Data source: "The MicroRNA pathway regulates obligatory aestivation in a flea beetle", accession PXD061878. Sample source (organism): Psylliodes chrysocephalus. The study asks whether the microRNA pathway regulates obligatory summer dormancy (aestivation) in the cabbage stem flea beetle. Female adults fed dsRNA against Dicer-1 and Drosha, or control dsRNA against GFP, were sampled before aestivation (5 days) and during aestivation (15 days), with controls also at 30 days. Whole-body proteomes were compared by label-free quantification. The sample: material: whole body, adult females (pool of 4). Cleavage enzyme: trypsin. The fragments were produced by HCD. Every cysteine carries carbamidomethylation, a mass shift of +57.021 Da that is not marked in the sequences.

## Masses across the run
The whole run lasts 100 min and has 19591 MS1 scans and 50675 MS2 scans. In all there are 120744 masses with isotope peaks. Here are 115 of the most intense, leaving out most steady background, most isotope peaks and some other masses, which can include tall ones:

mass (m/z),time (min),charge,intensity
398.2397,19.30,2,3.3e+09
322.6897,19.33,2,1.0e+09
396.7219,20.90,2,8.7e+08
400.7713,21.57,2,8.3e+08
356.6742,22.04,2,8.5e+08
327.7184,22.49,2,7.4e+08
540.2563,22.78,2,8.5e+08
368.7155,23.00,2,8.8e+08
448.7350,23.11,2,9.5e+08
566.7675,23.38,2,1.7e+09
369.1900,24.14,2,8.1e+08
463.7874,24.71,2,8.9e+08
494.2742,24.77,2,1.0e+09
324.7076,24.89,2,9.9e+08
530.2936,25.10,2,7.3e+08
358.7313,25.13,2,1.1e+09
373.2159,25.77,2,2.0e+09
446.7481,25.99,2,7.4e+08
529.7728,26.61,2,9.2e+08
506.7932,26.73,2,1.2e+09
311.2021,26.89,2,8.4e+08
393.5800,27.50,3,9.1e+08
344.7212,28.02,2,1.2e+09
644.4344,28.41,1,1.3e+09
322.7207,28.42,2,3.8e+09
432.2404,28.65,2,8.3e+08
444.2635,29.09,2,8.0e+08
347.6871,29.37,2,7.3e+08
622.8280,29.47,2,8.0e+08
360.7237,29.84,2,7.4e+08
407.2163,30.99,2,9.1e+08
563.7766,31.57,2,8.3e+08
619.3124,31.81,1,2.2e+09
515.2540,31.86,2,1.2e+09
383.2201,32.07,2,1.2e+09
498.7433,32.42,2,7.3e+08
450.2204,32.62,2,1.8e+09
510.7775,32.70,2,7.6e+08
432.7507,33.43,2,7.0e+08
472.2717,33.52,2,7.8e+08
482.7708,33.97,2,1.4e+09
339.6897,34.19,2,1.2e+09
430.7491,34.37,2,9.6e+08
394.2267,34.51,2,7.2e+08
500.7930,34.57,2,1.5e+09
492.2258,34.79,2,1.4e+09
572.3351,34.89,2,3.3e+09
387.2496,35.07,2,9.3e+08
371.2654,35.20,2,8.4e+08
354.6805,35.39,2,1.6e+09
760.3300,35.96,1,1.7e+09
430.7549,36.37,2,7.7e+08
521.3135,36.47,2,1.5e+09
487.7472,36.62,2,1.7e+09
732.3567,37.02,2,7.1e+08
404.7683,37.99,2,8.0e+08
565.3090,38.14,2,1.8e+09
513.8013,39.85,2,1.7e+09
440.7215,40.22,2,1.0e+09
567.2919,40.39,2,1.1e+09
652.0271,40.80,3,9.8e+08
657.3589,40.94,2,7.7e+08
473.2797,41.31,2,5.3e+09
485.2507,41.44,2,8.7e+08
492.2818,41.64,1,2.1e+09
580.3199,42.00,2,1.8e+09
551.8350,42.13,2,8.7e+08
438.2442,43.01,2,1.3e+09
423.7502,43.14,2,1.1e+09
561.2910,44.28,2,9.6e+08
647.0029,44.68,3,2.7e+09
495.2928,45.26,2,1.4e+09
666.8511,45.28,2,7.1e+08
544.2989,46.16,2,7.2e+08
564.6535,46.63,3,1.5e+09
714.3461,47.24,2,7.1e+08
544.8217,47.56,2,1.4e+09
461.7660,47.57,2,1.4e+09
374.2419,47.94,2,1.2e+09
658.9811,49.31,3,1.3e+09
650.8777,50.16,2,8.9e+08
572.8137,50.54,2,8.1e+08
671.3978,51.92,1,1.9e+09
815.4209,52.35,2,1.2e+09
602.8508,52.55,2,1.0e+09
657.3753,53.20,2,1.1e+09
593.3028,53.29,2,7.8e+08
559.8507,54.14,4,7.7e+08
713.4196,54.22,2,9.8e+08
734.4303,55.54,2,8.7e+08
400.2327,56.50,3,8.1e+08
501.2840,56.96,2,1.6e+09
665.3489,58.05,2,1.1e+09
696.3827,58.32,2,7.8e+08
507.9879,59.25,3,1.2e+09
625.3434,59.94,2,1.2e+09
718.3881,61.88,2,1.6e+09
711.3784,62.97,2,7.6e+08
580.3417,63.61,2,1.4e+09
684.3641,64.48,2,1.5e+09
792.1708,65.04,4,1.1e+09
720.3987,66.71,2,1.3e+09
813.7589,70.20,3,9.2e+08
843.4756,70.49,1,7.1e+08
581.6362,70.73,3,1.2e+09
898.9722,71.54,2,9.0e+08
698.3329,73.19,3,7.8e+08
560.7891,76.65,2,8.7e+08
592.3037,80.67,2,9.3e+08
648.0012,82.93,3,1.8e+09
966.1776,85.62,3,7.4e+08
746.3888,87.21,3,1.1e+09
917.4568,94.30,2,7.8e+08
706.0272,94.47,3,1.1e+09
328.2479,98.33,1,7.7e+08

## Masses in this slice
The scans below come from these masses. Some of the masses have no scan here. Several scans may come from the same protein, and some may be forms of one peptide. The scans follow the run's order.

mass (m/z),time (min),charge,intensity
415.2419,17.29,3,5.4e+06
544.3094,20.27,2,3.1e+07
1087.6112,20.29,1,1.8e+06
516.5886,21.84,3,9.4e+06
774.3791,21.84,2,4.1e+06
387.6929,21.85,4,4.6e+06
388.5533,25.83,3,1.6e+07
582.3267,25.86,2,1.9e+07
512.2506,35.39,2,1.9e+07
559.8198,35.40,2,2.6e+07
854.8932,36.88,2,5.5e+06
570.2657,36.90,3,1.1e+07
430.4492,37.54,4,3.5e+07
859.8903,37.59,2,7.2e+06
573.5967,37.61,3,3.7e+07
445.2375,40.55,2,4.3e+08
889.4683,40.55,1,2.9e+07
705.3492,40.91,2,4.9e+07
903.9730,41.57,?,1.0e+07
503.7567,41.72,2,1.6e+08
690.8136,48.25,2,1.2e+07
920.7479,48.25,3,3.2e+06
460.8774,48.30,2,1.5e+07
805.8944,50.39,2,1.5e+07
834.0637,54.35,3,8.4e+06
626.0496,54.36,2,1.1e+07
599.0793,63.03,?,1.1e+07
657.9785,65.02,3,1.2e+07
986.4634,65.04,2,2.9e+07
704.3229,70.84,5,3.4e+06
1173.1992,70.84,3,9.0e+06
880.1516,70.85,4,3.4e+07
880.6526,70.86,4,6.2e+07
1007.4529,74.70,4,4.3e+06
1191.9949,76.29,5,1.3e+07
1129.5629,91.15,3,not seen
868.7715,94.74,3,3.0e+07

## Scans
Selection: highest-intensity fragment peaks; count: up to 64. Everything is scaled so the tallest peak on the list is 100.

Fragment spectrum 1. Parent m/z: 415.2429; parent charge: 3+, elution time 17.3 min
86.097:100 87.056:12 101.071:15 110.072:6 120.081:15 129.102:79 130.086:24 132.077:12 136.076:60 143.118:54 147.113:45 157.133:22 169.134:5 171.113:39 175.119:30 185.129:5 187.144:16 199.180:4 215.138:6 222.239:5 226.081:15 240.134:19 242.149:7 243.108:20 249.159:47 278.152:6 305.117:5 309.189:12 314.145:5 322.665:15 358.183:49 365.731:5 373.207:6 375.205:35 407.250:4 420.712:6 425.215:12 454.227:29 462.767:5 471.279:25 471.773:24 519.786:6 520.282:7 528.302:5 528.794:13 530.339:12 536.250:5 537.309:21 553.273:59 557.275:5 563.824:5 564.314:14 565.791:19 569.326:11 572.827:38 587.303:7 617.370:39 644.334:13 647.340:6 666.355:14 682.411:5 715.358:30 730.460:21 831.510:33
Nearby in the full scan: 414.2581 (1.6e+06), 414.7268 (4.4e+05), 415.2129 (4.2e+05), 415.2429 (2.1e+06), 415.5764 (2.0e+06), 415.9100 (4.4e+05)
Annotated peaks: {"L/I immonium": 86.097, "N immonium": 87.056, "Q immonium": 101.071, "a(2)": 143.118, "b(2)": 171.113, "y(1)": 175.119, "y(5)^2+": 309.189, "int. ANQ": 314.145, "y(6)^2+": 365.731, "y(7)-H2O^2+": 407.250, "y(8)-H2O^2+": 471.279, "y(8)-NH3^2+": 471.773, "y(9)-H2O^2+": 528.302, "y(9)-NH3^2+": 528.794, "y(4)": 530.339, "y(9)^2+": 537.309, "y(10)-H2O^2+": 563.824, "y(10)-NH3^2+": 564.314, "y(10)^2+": 572.827, "y(5)": 617.370, "y(6)": 730.460, "y(7)": 831.510}
Proposed peptides:
1. VANQTLSNLKR (very strong, 99%)

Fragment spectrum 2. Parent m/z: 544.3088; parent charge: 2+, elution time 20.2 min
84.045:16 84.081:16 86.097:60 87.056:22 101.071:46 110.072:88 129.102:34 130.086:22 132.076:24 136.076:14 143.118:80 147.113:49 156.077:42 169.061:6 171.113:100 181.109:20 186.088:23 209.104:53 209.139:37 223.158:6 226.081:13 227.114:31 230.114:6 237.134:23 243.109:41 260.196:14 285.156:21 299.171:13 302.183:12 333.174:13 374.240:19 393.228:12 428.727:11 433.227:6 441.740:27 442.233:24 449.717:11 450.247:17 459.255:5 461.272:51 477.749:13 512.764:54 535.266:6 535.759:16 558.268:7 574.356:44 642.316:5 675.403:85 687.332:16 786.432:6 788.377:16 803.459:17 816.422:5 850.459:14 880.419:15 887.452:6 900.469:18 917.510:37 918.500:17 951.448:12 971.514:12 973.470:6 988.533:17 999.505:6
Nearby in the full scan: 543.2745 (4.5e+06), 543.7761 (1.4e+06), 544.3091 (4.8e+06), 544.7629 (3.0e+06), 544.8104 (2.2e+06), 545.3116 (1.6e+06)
Relative to scan 1, this peptide measures about 156.10 Da lighter. Shared peaks include that scan's b(2). Shifted by that mass, divided by the ion's charge: scan 1's y(4) to 374.240 (y(3) here), y(5) to 461.272 (y(4) here), y(6) to 574.356 (y(5) here), y(7) to 675.403 (y(6) here), y(9)^2+ to 459.255 (y(8)^2+ here).
Annotated peaks: {"Q-NH3 immonium": 84.045, "K-NH3 immonium": 84.081, "L/I immonium": 86.097, "N immonium": 87.056, "Q immonium": 101.071, "y(1)-H2O": 129.102, "y(1)-NH3": 130.086, "a(2)": 143.118, "y(1)": 147.113, "b(2)": 171.113, "int. AN": 186.088, "int. QT": 230.114, "int. NQ": 243.109, "y(2)": 260.196, "b(3)": 285.156, "y(3)": 374.240, "y(7)-H2O^2+": 393.228, "y(8)-H2O^2+": 450.247, "y(8)^2+": 459.255, "y(4)": 461.272, "y(5)": 574.356, "y(6)": 675.403, "y(7)-NH3": 786.432, "y(7)": 803.459, "y(8)": 917.510, "y(9)-NH3": 971.514, "y(9)": 988.533}
Proposed peptides:
1. VANQTLSNLK (very strong, 99%)

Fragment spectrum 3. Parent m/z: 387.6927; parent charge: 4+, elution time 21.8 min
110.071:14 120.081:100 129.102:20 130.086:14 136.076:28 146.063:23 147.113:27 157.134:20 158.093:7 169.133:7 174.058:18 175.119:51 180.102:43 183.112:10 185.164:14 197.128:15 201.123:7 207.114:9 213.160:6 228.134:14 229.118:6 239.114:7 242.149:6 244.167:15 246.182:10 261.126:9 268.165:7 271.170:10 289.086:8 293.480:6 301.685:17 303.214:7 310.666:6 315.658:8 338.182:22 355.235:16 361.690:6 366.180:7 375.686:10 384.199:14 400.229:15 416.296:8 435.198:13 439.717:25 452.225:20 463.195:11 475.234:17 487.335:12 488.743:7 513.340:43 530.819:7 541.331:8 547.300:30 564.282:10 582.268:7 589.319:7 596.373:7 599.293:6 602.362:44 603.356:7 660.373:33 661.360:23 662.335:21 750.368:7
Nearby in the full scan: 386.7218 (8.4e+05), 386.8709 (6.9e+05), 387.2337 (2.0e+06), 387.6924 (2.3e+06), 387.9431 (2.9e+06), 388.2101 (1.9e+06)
Annotated peaks: {"H immonium": 110.071, "F immonium": 120.081, "Y immonium": 136.076, "y(1)-NH3": 158.093, "y(1)": 175.119, "b(7)^3+": 293.480, "y(2)": 338.182, "b(9)^3+": 366.180, "b(6)^2+": 375.686, "y(3)-NH3": 435.198, "b(7)^2+": 439.717, "y(3)": 452.225, "b(8)^2+": 475.234, "y(4)-NH3": 582.268, "y(4)": 599.293, "b(6)": 750.368}
Proposed peptides:
1. FTHLNHQAFNYR (very strong, 99%)

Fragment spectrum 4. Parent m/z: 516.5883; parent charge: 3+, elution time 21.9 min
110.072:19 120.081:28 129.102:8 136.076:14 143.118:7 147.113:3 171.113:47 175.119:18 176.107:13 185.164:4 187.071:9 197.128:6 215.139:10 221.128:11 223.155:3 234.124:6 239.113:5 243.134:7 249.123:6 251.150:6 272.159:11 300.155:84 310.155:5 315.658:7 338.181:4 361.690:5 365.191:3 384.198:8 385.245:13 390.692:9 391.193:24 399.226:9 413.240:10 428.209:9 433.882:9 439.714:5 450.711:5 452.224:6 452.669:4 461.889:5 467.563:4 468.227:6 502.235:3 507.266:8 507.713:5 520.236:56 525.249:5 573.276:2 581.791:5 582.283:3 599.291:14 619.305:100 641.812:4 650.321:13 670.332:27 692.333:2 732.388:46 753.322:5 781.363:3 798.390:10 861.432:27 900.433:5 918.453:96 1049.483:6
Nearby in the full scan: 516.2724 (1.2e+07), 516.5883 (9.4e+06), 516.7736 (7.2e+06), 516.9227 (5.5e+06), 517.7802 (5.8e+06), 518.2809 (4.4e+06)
Same neutral mass as scan 3, at another charge and at about the same time. Recurring here: that scan's b(7)^2+, y(1), y(2), y(3) and y(4).
Annotated peaks: {"H immonium": 110.072, "F immonium": 120.081, "Y immonium": 136.076, "y(1)": 175.119, "a(2)": 221.128, "b(2)": 249.123, "y(2)": 338.181, "int. HLN": 365.191, "y(10)^3+": 433.882, "b(7)^2+": 439.714, "y(3)": 452.224, "y(11)^3+": 467.563, "y(7)^2+": 468.227, "y(8)^2+": 525.249, "y(9)-NH3^2+": 573.276, "y(9)^2+": 581.791, "y(4)": 599.291, "y(10)-NH3^2+": 641.812, "y(10)^2+": 650.321, "y(5)": 670.332, "y(11)-NH3^2+": 692.333, "y(6)-NH3": 781.363, "y(6)": 798.390, "y(8)": 1049.483}
Proposed peptides:
1. FTHLNHQAFNYR (very strong, 99%)

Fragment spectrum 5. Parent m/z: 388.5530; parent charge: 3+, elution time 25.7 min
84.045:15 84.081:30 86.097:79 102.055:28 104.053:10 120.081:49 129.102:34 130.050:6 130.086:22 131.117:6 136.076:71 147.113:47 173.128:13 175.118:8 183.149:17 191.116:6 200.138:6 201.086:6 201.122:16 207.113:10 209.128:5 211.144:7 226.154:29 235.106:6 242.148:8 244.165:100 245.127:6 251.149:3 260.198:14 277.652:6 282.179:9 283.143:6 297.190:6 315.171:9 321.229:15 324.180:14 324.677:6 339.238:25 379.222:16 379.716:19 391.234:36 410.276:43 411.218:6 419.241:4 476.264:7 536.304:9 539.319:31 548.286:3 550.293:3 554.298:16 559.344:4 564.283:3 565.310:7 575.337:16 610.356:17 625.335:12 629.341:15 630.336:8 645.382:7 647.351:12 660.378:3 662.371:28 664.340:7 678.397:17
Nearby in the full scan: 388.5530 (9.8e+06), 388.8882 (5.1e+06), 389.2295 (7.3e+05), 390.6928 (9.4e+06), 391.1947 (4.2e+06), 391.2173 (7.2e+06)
Annotated peaks: {"E-H2O immonium": 84.045, "K-NH3 immonium": 84.081, "L/I immonium": 86.097, "E immonium": 102.055, "F immonium": 120.081, "y(1)-H2O": 129.102, "y(1)-NH3": 130.086, "Y immonium": 136.076, "y(1)": 147.113, "int. PI-CO": 183.149, "int. AE": 201.086, "int. AY-CO": 207.113, "b(2)-NH3": 209.128, "int. PI": 211.144, "b(2)": 226.154, "int. AY": 235.106, "y(2)": 244.165, "int. FP": 245.127, "y(4)^2+": 277.652, "int. PIA": 282.179, "b(3)-H2O": 321.229, "b(3)": 339.238, "y(3)": 391.234, "b(4)": 410.276, "b(5)": 539.319, "y(4)": 554.298, "b(6)": 610.356, "y(5)": 625.335}
Proposed peptides:
1. KPIAEAYFPK (very strong, 99%)

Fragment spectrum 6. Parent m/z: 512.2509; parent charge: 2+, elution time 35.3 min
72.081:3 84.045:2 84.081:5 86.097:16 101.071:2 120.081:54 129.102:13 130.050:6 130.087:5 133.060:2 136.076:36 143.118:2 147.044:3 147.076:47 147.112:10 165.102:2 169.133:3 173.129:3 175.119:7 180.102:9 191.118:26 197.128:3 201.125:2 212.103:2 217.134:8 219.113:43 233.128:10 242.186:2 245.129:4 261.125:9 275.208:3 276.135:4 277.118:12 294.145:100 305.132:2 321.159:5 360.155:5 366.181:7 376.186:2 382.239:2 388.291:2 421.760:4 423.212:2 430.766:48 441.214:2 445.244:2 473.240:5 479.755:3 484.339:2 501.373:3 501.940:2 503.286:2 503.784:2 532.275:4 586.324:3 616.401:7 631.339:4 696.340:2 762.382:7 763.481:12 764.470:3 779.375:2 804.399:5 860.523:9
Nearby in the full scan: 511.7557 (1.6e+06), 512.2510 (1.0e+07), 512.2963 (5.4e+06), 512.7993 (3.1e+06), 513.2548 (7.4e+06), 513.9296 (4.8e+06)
Annotated peaks: -
Proposed peptides: unassigned

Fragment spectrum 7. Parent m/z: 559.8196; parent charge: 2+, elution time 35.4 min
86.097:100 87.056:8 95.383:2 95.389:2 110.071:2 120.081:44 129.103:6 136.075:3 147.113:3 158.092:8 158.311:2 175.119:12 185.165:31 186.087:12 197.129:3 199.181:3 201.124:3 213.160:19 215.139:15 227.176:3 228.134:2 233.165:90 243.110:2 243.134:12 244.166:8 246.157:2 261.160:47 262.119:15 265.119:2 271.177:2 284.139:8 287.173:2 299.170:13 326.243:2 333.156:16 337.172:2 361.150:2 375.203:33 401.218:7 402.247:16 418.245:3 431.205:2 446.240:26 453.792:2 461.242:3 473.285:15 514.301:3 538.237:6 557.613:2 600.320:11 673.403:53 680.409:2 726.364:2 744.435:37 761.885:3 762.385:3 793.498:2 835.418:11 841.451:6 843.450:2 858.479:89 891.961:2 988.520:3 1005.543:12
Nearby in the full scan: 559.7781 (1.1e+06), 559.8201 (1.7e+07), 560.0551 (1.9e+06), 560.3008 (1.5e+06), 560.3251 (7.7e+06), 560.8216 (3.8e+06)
Annotated peaks: {"L/I immonium": 86.097, "N immonium": 87.056, "F immonium": 120.081, "y(1)-NH3": 158.092, "y(1)": 175.119, "int. NA": 186.087, "int. IS": 201.124, "int. AGV": 228.134, "a(2)": 233.165, "y(2)": 246.157, "b(2)": 261.160, "int. FN": 262.119, "int. NAI": 299.170, "int. FNA": 333.156, "b(3)": 375.203, "y(4)": 402.247, "a(4)": 418.245, "b(4)": 446.240, "y(5)": 473.285, "y(7)": 673.403, "y(8)": 744.435, "y(9)-NH3": 841.451, "y(9)": 858.479, "y(10)-NH3": 988.520, "y(10)": 1005.543}
Proposed peptides:
1. IFNAISAGVAR (very strong, 99%)

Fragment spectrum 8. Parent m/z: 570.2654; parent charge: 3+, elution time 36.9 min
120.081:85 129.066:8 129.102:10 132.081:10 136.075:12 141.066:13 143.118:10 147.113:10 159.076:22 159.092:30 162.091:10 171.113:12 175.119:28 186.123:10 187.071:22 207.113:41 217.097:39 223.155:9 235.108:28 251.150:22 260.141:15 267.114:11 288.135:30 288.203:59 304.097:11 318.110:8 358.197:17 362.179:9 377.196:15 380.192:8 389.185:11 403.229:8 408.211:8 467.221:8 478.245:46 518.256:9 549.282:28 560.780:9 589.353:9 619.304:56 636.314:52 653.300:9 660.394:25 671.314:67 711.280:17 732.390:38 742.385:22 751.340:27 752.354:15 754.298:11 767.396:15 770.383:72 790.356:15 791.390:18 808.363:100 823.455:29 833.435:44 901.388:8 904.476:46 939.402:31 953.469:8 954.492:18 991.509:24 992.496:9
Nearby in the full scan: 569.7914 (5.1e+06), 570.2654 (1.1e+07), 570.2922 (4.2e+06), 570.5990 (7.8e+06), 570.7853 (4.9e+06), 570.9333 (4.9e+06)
Annotated peaks: {"F immonium": 120.081, "int. SA-H2O": 141.066, "int. SA": 159.076, "y(1)": 175.119, "a(2)": 223.155, "b(2)": 251.150, "int. MGD": 304.097, "b(3)-H2O": 362.179, "y(3)": 377.196, "b(3)": 380.192, "b(4)": 467.221, "y(4)": 478.245, "y(5)": 549.282, "y(6)": 636.314, "b(6)-H2O": 653.300, "b(6)": 671.314, "a(7)": 742.385, "y(7)": 751.340, "b(7)": 770.383, "y(8)-H2O": 790.356, "y(8)": 808.363, "y(9)": 939.402}
Proposed peptides:
1. HLESFGVMGDSATAMR (very strong, 99%)
Another precursor seems to contribute: FSATLTDDIR [z=2] - b(2) 235.108, y(2) 288.203, y(3) 403.229, y(4) 518.256, y(5) 619.304, y(6) 732.390, y(7) 833.435, y(8) 904.476, y(9) 991.509

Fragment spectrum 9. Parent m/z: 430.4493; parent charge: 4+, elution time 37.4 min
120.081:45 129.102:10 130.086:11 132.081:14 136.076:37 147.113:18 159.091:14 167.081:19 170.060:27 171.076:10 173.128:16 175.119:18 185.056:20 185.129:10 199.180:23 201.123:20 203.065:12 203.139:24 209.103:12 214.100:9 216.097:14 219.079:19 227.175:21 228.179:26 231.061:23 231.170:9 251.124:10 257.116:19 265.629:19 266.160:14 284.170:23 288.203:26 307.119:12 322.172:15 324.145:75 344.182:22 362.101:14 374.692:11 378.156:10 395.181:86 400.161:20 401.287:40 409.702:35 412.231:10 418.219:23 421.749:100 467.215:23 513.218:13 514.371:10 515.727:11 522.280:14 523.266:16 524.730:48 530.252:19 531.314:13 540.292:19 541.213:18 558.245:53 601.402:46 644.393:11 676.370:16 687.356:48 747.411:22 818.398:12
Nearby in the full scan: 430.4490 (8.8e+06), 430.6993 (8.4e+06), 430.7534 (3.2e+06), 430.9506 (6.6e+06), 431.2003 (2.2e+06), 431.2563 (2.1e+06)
Annotated peaks: {"F immonium": 120.081, "y(1)-H2O": 129.102, "y(1)-NH3": 130.086, "Y immonium": 136.076, "y(1)": 147.113, "W immonium": 159.091, "int. DD-CO": 203.065, "int. HA": 209.103, "int. DD": 231.061, "y(2)-H2O": 266.160, "y(2)": 284.170, "b(2)": 324.145, "y(5)^2+": 344.182, "int. DDM": 362.101, "b(3)": 395.181, "y(6)^2+": 409.702, "y(3)": 412.231, "y(7)^2+": 467.215, "y(8)-H2O^2+": 515.727, "y(4)-H2O": 522.280, "y(4)-NH3": 523.266, "y(8)^2+": 524.730, "a(4)": 530.252, "y(4)": 540.292, "b(4)": 558.245, "y(5)": 687.356, "y(6)": 818.398}
Proposed peptides:
1. WHAYIDDMFQQHK (very strong, 99%)

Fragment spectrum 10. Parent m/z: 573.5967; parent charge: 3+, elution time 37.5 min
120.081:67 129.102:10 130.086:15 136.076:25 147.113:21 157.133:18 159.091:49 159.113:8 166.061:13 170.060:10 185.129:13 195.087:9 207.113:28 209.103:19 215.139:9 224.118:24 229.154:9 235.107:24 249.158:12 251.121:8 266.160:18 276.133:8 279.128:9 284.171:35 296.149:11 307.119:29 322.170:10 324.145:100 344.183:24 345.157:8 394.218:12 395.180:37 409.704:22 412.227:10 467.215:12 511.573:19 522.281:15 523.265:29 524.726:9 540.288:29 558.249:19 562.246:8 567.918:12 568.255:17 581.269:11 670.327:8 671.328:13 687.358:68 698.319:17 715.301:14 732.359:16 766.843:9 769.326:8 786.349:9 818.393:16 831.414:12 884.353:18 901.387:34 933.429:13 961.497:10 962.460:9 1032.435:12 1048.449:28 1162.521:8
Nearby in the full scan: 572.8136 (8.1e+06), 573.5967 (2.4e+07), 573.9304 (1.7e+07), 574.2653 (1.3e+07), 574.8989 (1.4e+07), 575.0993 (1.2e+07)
The same neutral mass as scan 9, at another charge and at about the same time. The peaks in common include scan 9's y(3), y(4), y(5), y(5)^2+, y(6), y(6)^2+, y(7)^2+ and y(8)^2+.
Annotated peaks: {"F immonium": 120.081, "y(1)-H2O": 129.102, "y(1)-NH3": 130.086, "Y immonium": 136.076, "y(1)": 147.113, "W immonium": 159.091, "int. AY-CO": 207.113, "int. HA": 209.103, "int. AY": 235.107, "y(2)-H2O": 266.160, "int. FQ": 276.133, "y(2)": 284.171, "a(2)": 296.149, "b(2)": 324.145, "y(5)^2+": 344.183, "y(3)-H2O": 394.218, "b(3)": 395.180, "y(6)^2+": 409.704, "y(3)": 412.227, "y(7)^2+": 467.215, "y(4)-NH3": 523.265, "y(8)^2+": 524.726, "y(4)": 540.288, "b(4)": 558.249, "precursor-NH3^3+": 567.918, "precursor-NH3^3+ iso1": 568.255, "y(9)^2+": 581.269, "y(5)-NH3": 670.327, "b(5)": 671.328, "y(5)": 687.358, "y(11)^2+": 698.319, "y(12)^2+": 766.843, "b(6)": 786.349, "y(6)": 818.393, "b(7)": 901.387, "y(7)": 933.429, "b(8)": 1032.435, "y(8)": 1048.449}
Proposed peptides:
1. WHAYIDDMFQQHK (very strong, 99%)

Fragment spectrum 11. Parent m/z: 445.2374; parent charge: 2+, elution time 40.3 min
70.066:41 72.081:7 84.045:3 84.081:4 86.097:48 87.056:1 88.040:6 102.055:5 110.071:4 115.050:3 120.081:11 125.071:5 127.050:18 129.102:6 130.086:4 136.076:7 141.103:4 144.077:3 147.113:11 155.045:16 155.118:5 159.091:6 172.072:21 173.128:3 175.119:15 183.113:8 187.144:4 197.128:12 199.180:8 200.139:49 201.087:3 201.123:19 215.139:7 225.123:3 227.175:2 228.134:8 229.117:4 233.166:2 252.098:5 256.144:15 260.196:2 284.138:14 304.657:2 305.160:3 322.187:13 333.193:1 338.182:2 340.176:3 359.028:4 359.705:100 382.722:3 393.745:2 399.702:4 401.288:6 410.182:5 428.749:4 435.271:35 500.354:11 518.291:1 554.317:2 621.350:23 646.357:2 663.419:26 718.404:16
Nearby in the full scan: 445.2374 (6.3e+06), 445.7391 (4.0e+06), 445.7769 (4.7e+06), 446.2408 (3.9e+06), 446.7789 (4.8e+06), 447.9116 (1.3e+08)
Annotated peaks: {"P immonium": 70.066, "L/I immonium": 86.097, "N immonium": 87.056, "F immonium": 120.081, "a(2)": 144.077, "b(2)-NH3": 155.045, "W immonium": 159.091, "b(2)": 172.072, "y(1)": 175.119, "b(3)-NH3": 252.098, "int. PW-CO": 256.144, "int. PW": 284.138, "y(2)-NH3": 305.160, "y(2)": 322.187, "y(5)^2+": 359.705, "y(3)": 435.271, "y(4)": 621.350, "y(5)": 718.404}
Proposed peptides:
1. GNPWLFR (strong, 90%)

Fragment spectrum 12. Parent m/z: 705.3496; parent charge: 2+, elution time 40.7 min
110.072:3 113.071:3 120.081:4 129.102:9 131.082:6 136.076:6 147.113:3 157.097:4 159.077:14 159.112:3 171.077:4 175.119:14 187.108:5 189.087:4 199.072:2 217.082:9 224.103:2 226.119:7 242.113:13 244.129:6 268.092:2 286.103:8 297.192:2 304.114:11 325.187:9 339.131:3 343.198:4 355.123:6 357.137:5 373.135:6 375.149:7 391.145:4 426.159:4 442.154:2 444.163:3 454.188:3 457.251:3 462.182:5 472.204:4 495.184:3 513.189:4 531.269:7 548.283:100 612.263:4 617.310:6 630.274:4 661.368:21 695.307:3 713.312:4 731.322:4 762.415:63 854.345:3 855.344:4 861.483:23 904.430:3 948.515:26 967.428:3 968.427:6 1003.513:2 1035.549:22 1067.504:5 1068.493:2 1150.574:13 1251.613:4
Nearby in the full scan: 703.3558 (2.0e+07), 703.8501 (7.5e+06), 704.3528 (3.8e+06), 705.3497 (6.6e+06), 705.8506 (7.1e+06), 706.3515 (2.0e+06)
Annotated peaks: {"F immonium": 120.081, "a(2)": 131.082, "b(2)": 159.077, "int. SV-CO": 159.112, "int. ST-H2O": 171.077, "y(1)": 175.119, "int. SV": 187.108, "int. ST": 189.087, "int. TD-H2O": 199.072, "int. TD": 217.082, "b(3)-H2O": 242.113, "int. STD-H2O": 286.103, "int. STD": 304.114, "b(4)-H2O": 357.137, "b(4)": 375.149, "int. STDS": 391.145, "b(5)": 462.182, "y(4)": 548.283, "y(11)-H2O^2+": 617.310, "b(7)-H2O": 630.274, "y(5)": 661.368, "b(8)-H2O": 731.322, "y(6)": 762.415, "y(7)": 861.483, "y(8)": 948.515, "y(9)": 1035.549, "y(10)": 1150.574, "y(11)": 1251.613}
Proposed peptides:
1. ASTDSSVTIPFER (very strong, 99%)

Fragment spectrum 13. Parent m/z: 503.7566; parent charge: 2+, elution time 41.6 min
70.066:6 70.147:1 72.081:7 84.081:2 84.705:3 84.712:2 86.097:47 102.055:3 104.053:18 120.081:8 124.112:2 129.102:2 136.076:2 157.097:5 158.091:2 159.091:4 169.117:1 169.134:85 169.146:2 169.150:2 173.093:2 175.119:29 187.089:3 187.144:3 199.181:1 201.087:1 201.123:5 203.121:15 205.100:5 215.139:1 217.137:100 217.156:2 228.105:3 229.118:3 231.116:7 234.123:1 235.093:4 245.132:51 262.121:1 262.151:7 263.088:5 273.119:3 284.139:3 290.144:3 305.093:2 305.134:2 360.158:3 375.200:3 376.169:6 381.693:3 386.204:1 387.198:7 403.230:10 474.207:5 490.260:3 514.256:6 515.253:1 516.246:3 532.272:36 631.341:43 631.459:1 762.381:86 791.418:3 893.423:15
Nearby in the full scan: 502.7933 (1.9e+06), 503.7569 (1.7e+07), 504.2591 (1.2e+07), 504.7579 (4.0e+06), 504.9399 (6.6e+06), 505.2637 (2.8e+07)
Annotated peaks: {"V immonium": 72.081, "L/I immonium": 86.097, "E immonium": 102.055, "M immonium": 104.053, "y(1)-NH3": 158.091, "y(1)": 175.119, "int. VE-CO": 201.123, "int. MV-CO": 203.121, "a(2)": 217.137, "int. VE": 229.118, "int. MV": 231.116, "int. MM-CO": 235.093, "b(2)": 245.132, "int. MM": 263.088, "y(2)-NH3": 273.119, "y(2)": 290.144, "int. MVE": 360.158, "b(3)": 376.169, "y(6)^2+": 381.693, "y(3)-NH3": 386.204, "y(3)": 403.230, "y(4)-H2O": 514.256, "y(4)": 532.272, "y(5)": 631.341, "y(6)": 762.381, "y(7)": 893.423}
Proposed peptides:
1. LMMVELDR (very strong, 99%)

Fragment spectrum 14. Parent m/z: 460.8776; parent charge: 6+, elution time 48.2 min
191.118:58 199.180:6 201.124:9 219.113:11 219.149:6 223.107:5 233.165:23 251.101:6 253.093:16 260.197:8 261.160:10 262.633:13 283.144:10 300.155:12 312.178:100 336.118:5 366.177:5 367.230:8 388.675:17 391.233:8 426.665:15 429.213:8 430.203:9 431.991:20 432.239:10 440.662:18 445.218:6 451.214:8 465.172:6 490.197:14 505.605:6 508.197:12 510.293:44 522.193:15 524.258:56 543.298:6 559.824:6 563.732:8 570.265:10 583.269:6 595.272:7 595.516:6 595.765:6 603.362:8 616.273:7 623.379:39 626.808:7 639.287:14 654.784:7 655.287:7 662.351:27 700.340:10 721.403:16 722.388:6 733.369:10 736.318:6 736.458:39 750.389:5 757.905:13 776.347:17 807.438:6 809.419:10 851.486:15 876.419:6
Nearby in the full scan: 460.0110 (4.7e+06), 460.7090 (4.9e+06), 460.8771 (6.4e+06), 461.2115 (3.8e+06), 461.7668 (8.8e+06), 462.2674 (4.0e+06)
Annotated peaks: {"a(2)": 191.118, "b(2)": 219.113, "y(4)^2+": 262.633, "y(2)": 312.178, "int. YGD": 336.118, "int. IHD": 366.177, "y(6)^2+": 388.675, "y(7)^2+": 445.218, "int. HDPD": 465.172, "y(4)": 524.258, "y(9)^2+": 570.265, "y(10)^2+": 626.808, "y(5)": 639.287, "y(11)^2+": 700.340, "y(6)": 776.347}
Proposed peptides:
1. AFYGDMHNMGHVFISYIHDPDHR selected as M+1 (strong, 90%)

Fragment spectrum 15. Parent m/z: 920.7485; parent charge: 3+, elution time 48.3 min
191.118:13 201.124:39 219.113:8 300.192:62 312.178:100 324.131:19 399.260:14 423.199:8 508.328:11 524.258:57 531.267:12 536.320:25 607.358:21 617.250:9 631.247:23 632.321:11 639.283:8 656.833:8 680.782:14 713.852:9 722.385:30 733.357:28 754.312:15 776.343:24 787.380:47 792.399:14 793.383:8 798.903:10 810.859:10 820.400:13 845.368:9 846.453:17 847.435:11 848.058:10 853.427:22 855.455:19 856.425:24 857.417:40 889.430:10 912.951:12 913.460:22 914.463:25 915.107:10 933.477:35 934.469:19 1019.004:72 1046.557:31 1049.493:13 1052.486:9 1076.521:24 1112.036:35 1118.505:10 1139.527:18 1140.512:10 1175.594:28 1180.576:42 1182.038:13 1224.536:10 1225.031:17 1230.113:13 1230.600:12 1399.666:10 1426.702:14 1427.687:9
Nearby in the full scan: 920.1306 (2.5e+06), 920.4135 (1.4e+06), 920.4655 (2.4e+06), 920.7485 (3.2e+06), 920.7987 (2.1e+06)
Annotated peaks: {"a(2)": 191.118, "b(2)": 219.113, "y(2)": 312.178, "y(4)": 524.258, "b(11)^2+": 631.247, "y(5)": 639.283, "b(12)^2+": 680.782, "b(13)^2+": 754.312, "y(6)": 776.343, "b(14)^2+": 810.859, "b(15)-H2O^2+": 845.368, "y(7)": 889.430, "y(8)": 1052.486, "b(19)^2+": 1118.505, "y(9)": 1139.527, "b(21)^2+": 1224.536, "b(21)^2+ iso1": 1225.031, "y(11)": 1399.666}
Proposed peptides:
1. AFYGDMHNMGHVFISYIHDPDHR selected as M+1 (very strong, 99%)

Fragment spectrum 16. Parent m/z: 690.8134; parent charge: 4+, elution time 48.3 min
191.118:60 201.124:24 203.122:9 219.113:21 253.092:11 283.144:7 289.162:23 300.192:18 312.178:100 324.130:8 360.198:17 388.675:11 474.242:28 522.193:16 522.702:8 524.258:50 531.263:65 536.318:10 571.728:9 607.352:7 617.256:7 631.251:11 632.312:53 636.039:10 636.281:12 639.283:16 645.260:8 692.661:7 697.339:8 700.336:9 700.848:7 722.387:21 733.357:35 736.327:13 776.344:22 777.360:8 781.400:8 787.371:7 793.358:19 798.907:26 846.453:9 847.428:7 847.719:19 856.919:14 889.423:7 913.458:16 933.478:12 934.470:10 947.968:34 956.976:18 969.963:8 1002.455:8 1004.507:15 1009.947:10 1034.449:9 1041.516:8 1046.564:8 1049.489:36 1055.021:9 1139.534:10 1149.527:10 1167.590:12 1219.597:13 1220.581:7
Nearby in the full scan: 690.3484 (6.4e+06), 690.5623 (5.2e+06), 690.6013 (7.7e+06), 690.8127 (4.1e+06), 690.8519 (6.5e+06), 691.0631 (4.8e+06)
Annotated peaks: {"a(2)": 191.118, "b(2)": 219.113, "y(2)": 312.178, "y(6)^2+": 388.675, "y(4)": 524.258, "b(11)^2+": 631.251, "y(21)^4+": 636.039, "y(5)": 639.283, "y(11)^2+": 700.336, "y(6)": 776.344, "y(20)^3+": 793.358, "y(21)^3+": 847.719, "y(7)": 889.423, "y(9)": 1139.534}
Proposed peptides:
1. AFYGDMHNMGHVFISYIHDPDHR selected as M+1 (strong, 90%)

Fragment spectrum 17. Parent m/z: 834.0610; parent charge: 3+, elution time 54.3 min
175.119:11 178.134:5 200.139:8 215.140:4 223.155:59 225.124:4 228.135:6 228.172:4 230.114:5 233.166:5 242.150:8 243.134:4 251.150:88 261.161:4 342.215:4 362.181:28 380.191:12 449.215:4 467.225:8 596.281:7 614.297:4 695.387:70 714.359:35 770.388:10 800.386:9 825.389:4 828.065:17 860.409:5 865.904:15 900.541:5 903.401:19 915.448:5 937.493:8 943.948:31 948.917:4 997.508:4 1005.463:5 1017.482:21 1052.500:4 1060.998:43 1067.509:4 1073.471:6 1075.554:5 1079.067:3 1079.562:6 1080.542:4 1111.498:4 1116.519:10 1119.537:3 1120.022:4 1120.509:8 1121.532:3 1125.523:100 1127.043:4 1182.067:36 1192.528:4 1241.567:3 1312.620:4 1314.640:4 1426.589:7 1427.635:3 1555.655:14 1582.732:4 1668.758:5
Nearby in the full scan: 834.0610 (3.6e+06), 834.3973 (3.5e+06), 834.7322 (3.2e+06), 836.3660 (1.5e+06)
Compared with scan 8, this peptide measures about 791.39 Da heavier. Shared peaks include scan 8's b(2), b(3), b(4), b(7) and y(1).
Annotated peaks: {"y(1)": 175.119, "int. LE-CO": 215.140, "a(2)": 223.155, "int. LE-H2O": 225.124, "int. IF-CO": 233.166, "int. LE": 243.134, "b(2)": 251.150, "int. IF": 261.161, "b(3)-H2O": 362.181, "b(3)": 380.191, "b(4)-H2O": 449.215, "b(4)": 467.225, "b(5)-H2O": 596.281, "b(5)": 614.297, "y(5)": 695.387, "y(12)^2+": 714.359, "b(7)": 770.388, "y(14)^2+": 800.386, "precursor-H2O^3+": 828.065, "y(15)^2+": 865.904, "b(17)^2+": 903.401, "y(17)^2+": 943.948, "y(18)^2+": 1017.482, "y(19)^2+": 1060.998, "b(10)": 1073.471, "y(20)-H2O^2+": 1116.519, "y(20)^2+": 1125.523, "y(21)^2+": 1182.067, "y(14)-NH3": 1582.732}
Proposed peptides:
1. HLESFGVMGDSATAMRDPIFYR (very strong, 99%)

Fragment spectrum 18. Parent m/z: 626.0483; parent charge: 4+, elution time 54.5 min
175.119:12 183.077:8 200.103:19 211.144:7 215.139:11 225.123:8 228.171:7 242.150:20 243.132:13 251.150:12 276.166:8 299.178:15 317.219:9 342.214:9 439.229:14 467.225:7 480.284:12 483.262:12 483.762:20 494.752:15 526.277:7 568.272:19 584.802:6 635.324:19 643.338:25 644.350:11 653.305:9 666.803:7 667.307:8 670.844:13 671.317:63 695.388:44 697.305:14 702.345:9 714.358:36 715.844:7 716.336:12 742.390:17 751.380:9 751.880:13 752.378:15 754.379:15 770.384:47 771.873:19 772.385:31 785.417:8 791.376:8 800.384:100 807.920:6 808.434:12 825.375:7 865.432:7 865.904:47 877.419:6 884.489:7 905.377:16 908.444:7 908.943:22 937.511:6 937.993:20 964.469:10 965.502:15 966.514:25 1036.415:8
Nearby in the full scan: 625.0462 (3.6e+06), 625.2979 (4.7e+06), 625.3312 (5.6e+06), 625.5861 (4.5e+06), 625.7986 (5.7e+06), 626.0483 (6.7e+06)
Annotated peaks: {"y(1)": 175.119, "int. PI": 211.144, "y(3)^2+": 243.132, "b(2)": 251.150, "a(4)": 439.229, "b(4)": 467.225, "y(7)^2+": 483.762, "y(9)^2+": 584.802, "y(10)^2+": 635.324, "b(6)-H2O": 653.305, "b(13)^2+": 666.803, "b(13)^2+ iso1": 667.307, "y(11)^2+": 670.844, "b(6)": 671.317, "y(5)": 695.388, "y(12)^2+": 714.358, "a(7)": 742.390, "b(7)-H2O": 752.378, "b(7)": 770.384, "y(13)^2+": 771.873, "y(14)-H2O^2+": 791.376, "y(14)^2+": 800.384, "y(15)^2+": 865.904, "y(7)": 966.514}
Proposed peptides:
1. HLESFGVMGDSATAMRDPIFYR selected as M+1 (very strong, 99%)

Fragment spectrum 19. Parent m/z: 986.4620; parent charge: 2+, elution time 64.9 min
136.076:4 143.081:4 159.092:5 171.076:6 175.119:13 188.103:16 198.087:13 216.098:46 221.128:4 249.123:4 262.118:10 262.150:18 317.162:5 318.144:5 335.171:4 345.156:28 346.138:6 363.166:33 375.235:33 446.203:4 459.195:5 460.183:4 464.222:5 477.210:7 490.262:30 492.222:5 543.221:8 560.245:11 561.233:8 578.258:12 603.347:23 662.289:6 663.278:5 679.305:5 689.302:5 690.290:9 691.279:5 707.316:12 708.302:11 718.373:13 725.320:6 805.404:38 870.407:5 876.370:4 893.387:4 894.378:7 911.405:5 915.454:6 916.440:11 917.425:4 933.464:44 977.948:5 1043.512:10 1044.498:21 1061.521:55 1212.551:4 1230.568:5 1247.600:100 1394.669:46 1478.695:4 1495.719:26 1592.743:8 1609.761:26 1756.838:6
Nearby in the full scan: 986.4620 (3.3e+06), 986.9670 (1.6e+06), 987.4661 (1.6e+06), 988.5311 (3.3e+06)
Annotated peaks: {"W immonium": 159.092, "y(1)": 175.119, "a(2)": 188.103, "b(2)-H2O": 198.087, "b(2)": 216.098, "int. TF-CO": 221.128, "int. TF": 249.123, "int. FN": 262.118, "y(2)": 262.150, "a(3)": 335.171, "b(3)-H2O": 345.156, "b(3)-NH3": 346.138, "b(3)": 363.166, "y(3)": 375.235, "b(4)-H2O": 459.195, "b(4)-NH3": 460.183, "b(4)": 477.210, "y(4)": 490.262, "b(5)-H2O": 560.245, "b(5)-NH3": 561.233, "b(5)": 578.258, "y(5)": 603.347, "b(6)-H2O": 707.316, "b(6)-NH3": 708.302, "y(6)": 718.373, "b(6)": 725.320, "y(7)": 805.404, "y(14)-NH3^2+": 870.407, "b(7)-H2O": 893.387, "b(7)-NH3": 894.378, "b(7)": 911.405, "y(8)-H2O": 915.454, "y(8)-NH3": 916.440, "y(8)": 933.464, "precursor-NH3^2+": 977.948, "y(9)-H2O": 1043.512, "y(9)-NH3": 1044.498, "y(9)": 1061.521, "y(10)-NH3": 1230.568, "y(10)": 1247.600, "y(11)": 1394.669, "y(12)-NH3": 1478.695, "y(12)": 1495.719, "y(13)-NH3": 1592.743, "y(13)": 1609.761, "y(14)": 1756.838}
Proposed peptides:
1. NTFNTFWQQSDIDLSR (very strong, 99%)

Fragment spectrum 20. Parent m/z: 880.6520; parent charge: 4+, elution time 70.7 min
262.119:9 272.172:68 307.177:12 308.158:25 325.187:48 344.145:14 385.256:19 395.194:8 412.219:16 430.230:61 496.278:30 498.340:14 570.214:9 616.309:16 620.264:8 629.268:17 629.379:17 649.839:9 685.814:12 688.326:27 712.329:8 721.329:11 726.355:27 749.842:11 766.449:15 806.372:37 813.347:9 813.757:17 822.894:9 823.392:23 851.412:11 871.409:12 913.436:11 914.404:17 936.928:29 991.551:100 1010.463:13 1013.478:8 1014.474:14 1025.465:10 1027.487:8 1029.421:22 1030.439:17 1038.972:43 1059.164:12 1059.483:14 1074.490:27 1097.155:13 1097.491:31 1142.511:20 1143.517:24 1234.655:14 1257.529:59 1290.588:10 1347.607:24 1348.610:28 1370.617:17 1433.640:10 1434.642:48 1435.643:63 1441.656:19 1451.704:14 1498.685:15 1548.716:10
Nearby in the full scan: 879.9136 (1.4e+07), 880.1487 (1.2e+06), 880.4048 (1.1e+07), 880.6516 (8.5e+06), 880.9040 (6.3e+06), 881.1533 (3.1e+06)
Annotated peaks: {"int. FN": 262.119, "y(2)": 272.172, "b(3)": 344.145, "y(3)": 385.256, "y(10)^3+": 412.219, "y(8)^2+": 496.278, "y(4)": 498.340, "int. PQGGDD": 570.214, "b(12)-H2O^2+": 620.264, "b(12)^2+": 629.268, "y(5)": 629.379, "b(13)^2+": 685.814, "b(6)": 688.326, "b(14)-H2O^2+": 712.329, "b(14)^2+": 721.329, "y(12)^2+": 726.355, "b(15)^2+": 749.842, "y(13)^2+": 806.372, "b(8)": 913.436, "y(15)^2+": 936.928, "y(8)": 991.551, "y(16)^2+": 1010.463, "b(10)": 1027.487, "y(17)^2+": 1038.972, "y(18)^2+": 1074.490, "y(29)^3+": 1097.155, "y(29)^3+ iso1": 1097.491, "b(11)": 1142.511, "b(11) iso1": 1143.517, "y(10)": 1234.655, "b(12)": 1257.529, "b(13)": 1370.617, "b(14)": 1441.656, "y(12)": 1451.704, "b(15)": 1498.685}
Proposed peptides:
1. DLDTSRPQGGDDLAGFNFCGCGWPQHMLIPR selected as M+2 (very strong, 99%)

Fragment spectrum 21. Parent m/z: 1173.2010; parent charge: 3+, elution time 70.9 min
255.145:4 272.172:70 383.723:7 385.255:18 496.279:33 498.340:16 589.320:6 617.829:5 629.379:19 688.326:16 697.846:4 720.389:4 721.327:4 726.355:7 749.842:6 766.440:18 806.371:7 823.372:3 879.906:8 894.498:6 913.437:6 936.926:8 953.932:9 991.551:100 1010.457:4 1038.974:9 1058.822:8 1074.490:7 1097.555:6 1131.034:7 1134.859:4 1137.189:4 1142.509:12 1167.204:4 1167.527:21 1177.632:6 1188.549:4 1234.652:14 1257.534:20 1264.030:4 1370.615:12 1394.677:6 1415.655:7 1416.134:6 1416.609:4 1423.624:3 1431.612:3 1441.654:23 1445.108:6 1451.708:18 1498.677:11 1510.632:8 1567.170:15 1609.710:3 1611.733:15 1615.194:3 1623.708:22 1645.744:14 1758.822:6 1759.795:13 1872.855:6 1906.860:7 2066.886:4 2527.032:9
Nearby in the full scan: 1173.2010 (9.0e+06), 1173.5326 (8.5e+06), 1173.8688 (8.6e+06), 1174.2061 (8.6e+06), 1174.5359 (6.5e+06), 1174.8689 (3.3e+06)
Annotated peaks: {"y(2)-NH3": 255.145, "y(2)": 272.172, "y(6)^2+": 383.723, "y(3)": 385.255, "y(8)^2+": 496.279, "y(4)": 498.340, "y(9)^2+": 589.320, "y(10)^2+": 617.829, "y(5)": 629.379, "b(6)": 688.326, "y(11)^2+": 697.846, "int. PQHMLI": 720.389, "b(14)^2+": 721.327, "y(12)^2+": 726.355, "b(15)^2+": 749.842, "y(6)": 766.440, "y(13)^2+": 806.371, "b(16)^2+": 823.372, "y(14)^2+": 879.906, "y(7)": 894.498, "b(8)": 913.437, "y(15)^2+": 936.926, "b(18)^2+": 953.932, "y(8)": 991.551, "y(16)^2+": 1010.457, "y(17)^2+": 1038.974, "y(28)^3+": 1058.822, "y(18)^2+": 1074.490, "y(19)^2+": 1131.034, "y(30)^3+": 1134.859, "b(11)": 1142.509, "precursor-H2O^3+": 1167.204, "precursor-NH3^3+": 1167.527, "y(9)": 1177.632, "y(20)^2+": 1188.549, "y(10)": 1234.652, "b(12)": 1257.534, "b(23)^2+": 1264.030, "b(13)": 1370.615, "y(11)": 1394.677, "b(14)": 1441.654, "b(26)^2+": 1445.108, "y(12)": 1451.708, "b(15)": 1498.677, "b(27)^2+": 1510.632, "b(28)^2+": 1567.170, "y(13)": 1611.733, "b(29)-NH3^2+": 1615.194, "b(29)^2+": 1623.708, "b(16)": 1645.744, "b(17)": 1759.795, "y(15)": 1872.855, "b(18)": 1906.860, "b(19)": 2066.886, "b(23)": 2527.032}
Proposed peptides:
1. DLDTSRPQGGDDLAGFNFCGCGWPQHMLIPR (very strong, 99%)

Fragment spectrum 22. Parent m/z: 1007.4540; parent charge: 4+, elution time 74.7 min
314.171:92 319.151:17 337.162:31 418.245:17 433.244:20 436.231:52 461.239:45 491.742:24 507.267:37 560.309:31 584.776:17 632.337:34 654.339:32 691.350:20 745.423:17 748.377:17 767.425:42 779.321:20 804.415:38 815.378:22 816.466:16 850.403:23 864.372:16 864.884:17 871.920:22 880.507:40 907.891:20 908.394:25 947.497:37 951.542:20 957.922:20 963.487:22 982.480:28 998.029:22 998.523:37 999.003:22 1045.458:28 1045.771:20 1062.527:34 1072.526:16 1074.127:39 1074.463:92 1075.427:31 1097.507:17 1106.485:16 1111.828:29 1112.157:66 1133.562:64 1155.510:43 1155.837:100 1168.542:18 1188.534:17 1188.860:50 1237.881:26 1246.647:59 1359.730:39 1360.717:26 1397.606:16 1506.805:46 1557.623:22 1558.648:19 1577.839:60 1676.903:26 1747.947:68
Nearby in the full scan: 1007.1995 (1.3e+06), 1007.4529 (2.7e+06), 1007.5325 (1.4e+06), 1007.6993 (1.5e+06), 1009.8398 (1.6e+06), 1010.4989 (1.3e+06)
Annotated peaks: {"b(3)": 314.171, "y(3)": 418.245, "a(4)": 433.244, "b(4)": 461.239, "y(8)^2+": 491.742, "b(5)": 560.309, "y(10)^2+": 584.776, "b(6)": 691.350, "y(6)": 748.377, "y(13)^2+": 779.321, "y(15)^2+": 864.372, "y(16)^2+": 907.891, "y(16)^2+ iso1": 908.394, "y(8)": 982.480, "y(28)^3+": 1074.127, "y(28)^3+ iso1": 1074.463, "y(9)": 1097.507, "y(29)^3+": 1111.828, "y(29)^3+ iso1": 1112.157, "y(30)^3+": 1155.510, "y(30)^3+ iso1": 1155.837, "y(10)": 1168.542, "y(31)^3+": 1188.534, "y(31)^3+ iso1": 1188.860, "y(12)": 1397.606, "y(13)": 1557.623, "y(27)-NH3^2+": 1558.648}
Proposed peptides:
1. AELFVMISNFDDDRVDQDVSGICNDADSFCGIKDR selected as M+3 (strong, 85%)
2. anything else (very weak, 15%)

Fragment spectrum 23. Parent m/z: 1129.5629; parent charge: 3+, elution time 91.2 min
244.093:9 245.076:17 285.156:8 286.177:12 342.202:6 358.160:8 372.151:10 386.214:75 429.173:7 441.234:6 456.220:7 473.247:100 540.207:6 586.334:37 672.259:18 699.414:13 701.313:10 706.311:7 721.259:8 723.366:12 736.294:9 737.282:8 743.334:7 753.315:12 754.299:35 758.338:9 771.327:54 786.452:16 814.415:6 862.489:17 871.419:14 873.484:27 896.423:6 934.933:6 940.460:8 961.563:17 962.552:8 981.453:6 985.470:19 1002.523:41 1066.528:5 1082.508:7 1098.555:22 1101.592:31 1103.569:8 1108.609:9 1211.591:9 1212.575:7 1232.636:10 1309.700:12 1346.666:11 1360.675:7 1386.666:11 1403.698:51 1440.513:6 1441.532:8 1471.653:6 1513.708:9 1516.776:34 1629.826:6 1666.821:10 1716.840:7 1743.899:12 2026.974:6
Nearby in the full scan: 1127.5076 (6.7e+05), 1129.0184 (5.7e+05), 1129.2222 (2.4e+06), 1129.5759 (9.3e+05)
Annotated peaks: {"b(2)": 244.093, "y(5)-NH3^2+": 285.156, "b(3)": 372.151, "y(3)": 386.214, "b(4)": 429.173, "int. PLTE": 441.234, "y(4)-NH3": 456.220, "y(4)": 473.247, "b(5)-NH3": 540.207, "y(5)": 586.334, "b(6)": 672.259, "y(6)": 699.414, "int. PLTEME": 701.313, "a(7)": 743.334, "b(7)-H2O": 753.315, "b(7)-NH3": 754.299, "b(7)": 771.327, "y(7)": 786.452, "y(8)": 873.484, "b(9)": 981.453, "y(9)": 1002.523, "b(10)": 1082.508, "y(10)": 1101.592, "y(11)": 1232.636, "y(12)": 1346.666, "y(13)-NH3": 1386.666, "y(13)": 1403.698, "b(13)": 1471.653, "y(14)": 1516.776, "y(16)": 1743.899}
Proposed peptides:
1. NEQGQDVPLTEMEGINILGNMVESSILSPNR selected as M+2 (strong, 90%)

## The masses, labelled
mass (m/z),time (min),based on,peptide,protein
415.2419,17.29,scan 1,VANQTLSNLKR,Tyrosinase copper-binding domain-containing protein (A0A9P0CNQ5)
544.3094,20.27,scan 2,VANQTLSNLK,Tyrosinase copper-binding domain-containing protein (A0A9P0CNQ5)
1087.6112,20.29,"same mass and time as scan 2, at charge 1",VANQTLSNLK,Tyrosinase copper-binding domain-containing protein (A0A9P0CNQ5)
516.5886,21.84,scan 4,FTHLNHQAFNYR,Tyrosinase copper-binding domain-containing protein (A0A9P0CNQ5)
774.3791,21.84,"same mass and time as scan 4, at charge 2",FTHLNHQAFNYR,Tyrosinase copper-binding domain-containing protein (A0A9P0CNQ5)
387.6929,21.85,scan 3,FTHLNHQAFNYR,Tyrosinase copper-binding domain-containing protein (A0A9P0CNQ5)
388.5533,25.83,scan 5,KPIAEAYFPK,Tyrosinase copper-binding domain-containing protein (A0A9P0CNQ5)
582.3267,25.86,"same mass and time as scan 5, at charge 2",KPIAEAYFPK,Tyrosinase copper-binding domain-containing protein (A0A9P0CNQ5)
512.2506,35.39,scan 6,unknown,-
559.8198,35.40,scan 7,IFNAISAGVAR,Tyrosinase copper-binding domain-containing protein (A0A9P0CNQ5)
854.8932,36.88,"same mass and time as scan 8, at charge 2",HLESFGVMGDSATAMR,Tyrosinase copper-binding domain-containing protein (A0A9P0CNQ5)
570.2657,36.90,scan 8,HLESFGVMGDSATAMR,Tyrosinase copper-binding domain-containing protein (A0A9P0CNQ5)
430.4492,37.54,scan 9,WHAYIDDMFQQHK,Tyrosinase copper-binding domain-containing protein (A0A9P0CNQ5)
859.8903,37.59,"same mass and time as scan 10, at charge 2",WHAYIDDMFQQHK,Tyrosinase copper-binding domain-containing protein (A0A9P0CNQ5)
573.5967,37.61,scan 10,WHAYIDDMFQQHK,Tyrosinase copper-binding domain-containing protein (A0A9P0CNQ5)
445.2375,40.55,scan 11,GNPWLFR,Tyrosinase copper-binding domain-containing protein (A0A9P0CNQ5)
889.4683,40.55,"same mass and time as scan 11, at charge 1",GNPWLFR,Tyrosinase copper-binding domain-containing protein (A0A9P0CNQ5)
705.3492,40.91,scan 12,ASTDSSVTIPFER,Tyrosinase copper-binding domain-containing protein (A0A9P0CNQ5)
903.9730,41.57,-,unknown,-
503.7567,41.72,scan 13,LMMVELDR,Tyrosinase copper-binding domain-containing protein (A0A9P0CNQ5)
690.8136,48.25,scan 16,AFYGDMHNMGHVFISYIHDPDHR selected as M+1,Tyrosinase copper-binding domain-containing protein (A0A9P0CNQ5)
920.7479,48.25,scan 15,AFYGDMHNMGHVFISYIHDPDHR selected as M+1,Tyrosinase copper-binding domain-containing protein (A0A9P0CNQ5)
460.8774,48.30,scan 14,AFYGDMHNMGHVFISYIHDPDHR selected as M+1,Tyrosinase copper-binding domain-containing protein (A0A9P0CNQ5)
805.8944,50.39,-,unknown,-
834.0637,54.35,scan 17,HLESFGVMGDSATAMRDPIFYR,Tyrosinase copper-binding domain-containing protein (A0A9P0CNQ5)
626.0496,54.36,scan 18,HLESFGVMGDSATAMRDPIFYR selected as M+1,Tyrosinase copper-binding domain-containing protein (A0A9P0CNQ5)
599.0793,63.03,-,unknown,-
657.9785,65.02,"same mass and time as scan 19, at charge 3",NTFNTFWQQSDIDLSR,Tyrosinase copper-binding domain-containing protein (A0A9P0CNQ5)
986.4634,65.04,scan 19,NTFNTFWQQSDIDLSR,Tyrosinase copper-binding domain-containing protein (A0A9P0CNQ5)
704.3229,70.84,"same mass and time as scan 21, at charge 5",DLDTSRPQGGDDLAGFNFCGCGWPQHMLIPR,Tyrosinase copper-binding domain-containing protein (A0A9P0CNQ5)
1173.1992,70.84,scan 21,DLDTSRPQGGDDLAGFNFCGCGWPQHMLIPR,Tyrosinase copper-binding domain-containing protein (A0A9P0CNQ5)
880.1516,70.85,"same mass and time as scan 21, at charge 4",DLDTSRPQGGDDLAGFNFCGCGWPQHMLIPR,Tyrosinase copper-binding domain-containing protein (A0A9P0CNQ5)
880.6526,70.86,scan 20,DLDTSRPQGGDDLAGFNFCGCGWPQHMLIPR selected as M+2,Tyrosinase copper-binding domain-containing protein (A0A9P0CNQ5)
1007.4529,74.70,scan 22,AELFVMISNFDDDRVDQDVSGICNDADSFCGIKDR selected as M+3,Tyrosinase copper-binding domain-containing protein (A0A9P0CNQ5)
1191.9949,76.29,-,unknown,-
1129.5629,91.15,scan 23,NEQGQDVPLTEMEGINILGNMVESSILSPNR selected as M+2,Tyrosinase copper-binding domain-containing protein (A0A9P0CNQ5)
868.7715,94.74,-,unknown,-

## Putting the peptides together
- Scans 1, 2, 3, 4, 5, 7, 8, 9, 10, 11, 12, 13, 14, 15, 16, 17, 18, 19, 20, 21, 22 and 23: 16 peptides of Tyrosinase copper-binding domain-containing protein (PSYICH_LOCUS2862, A0A9P0CNQ5). These scans cover residues 265-274, 288-298, 317-416, 446-461, 475-486, 512-518, 522-529, 544-556, 560-590 and 600-634 of its 685 residues.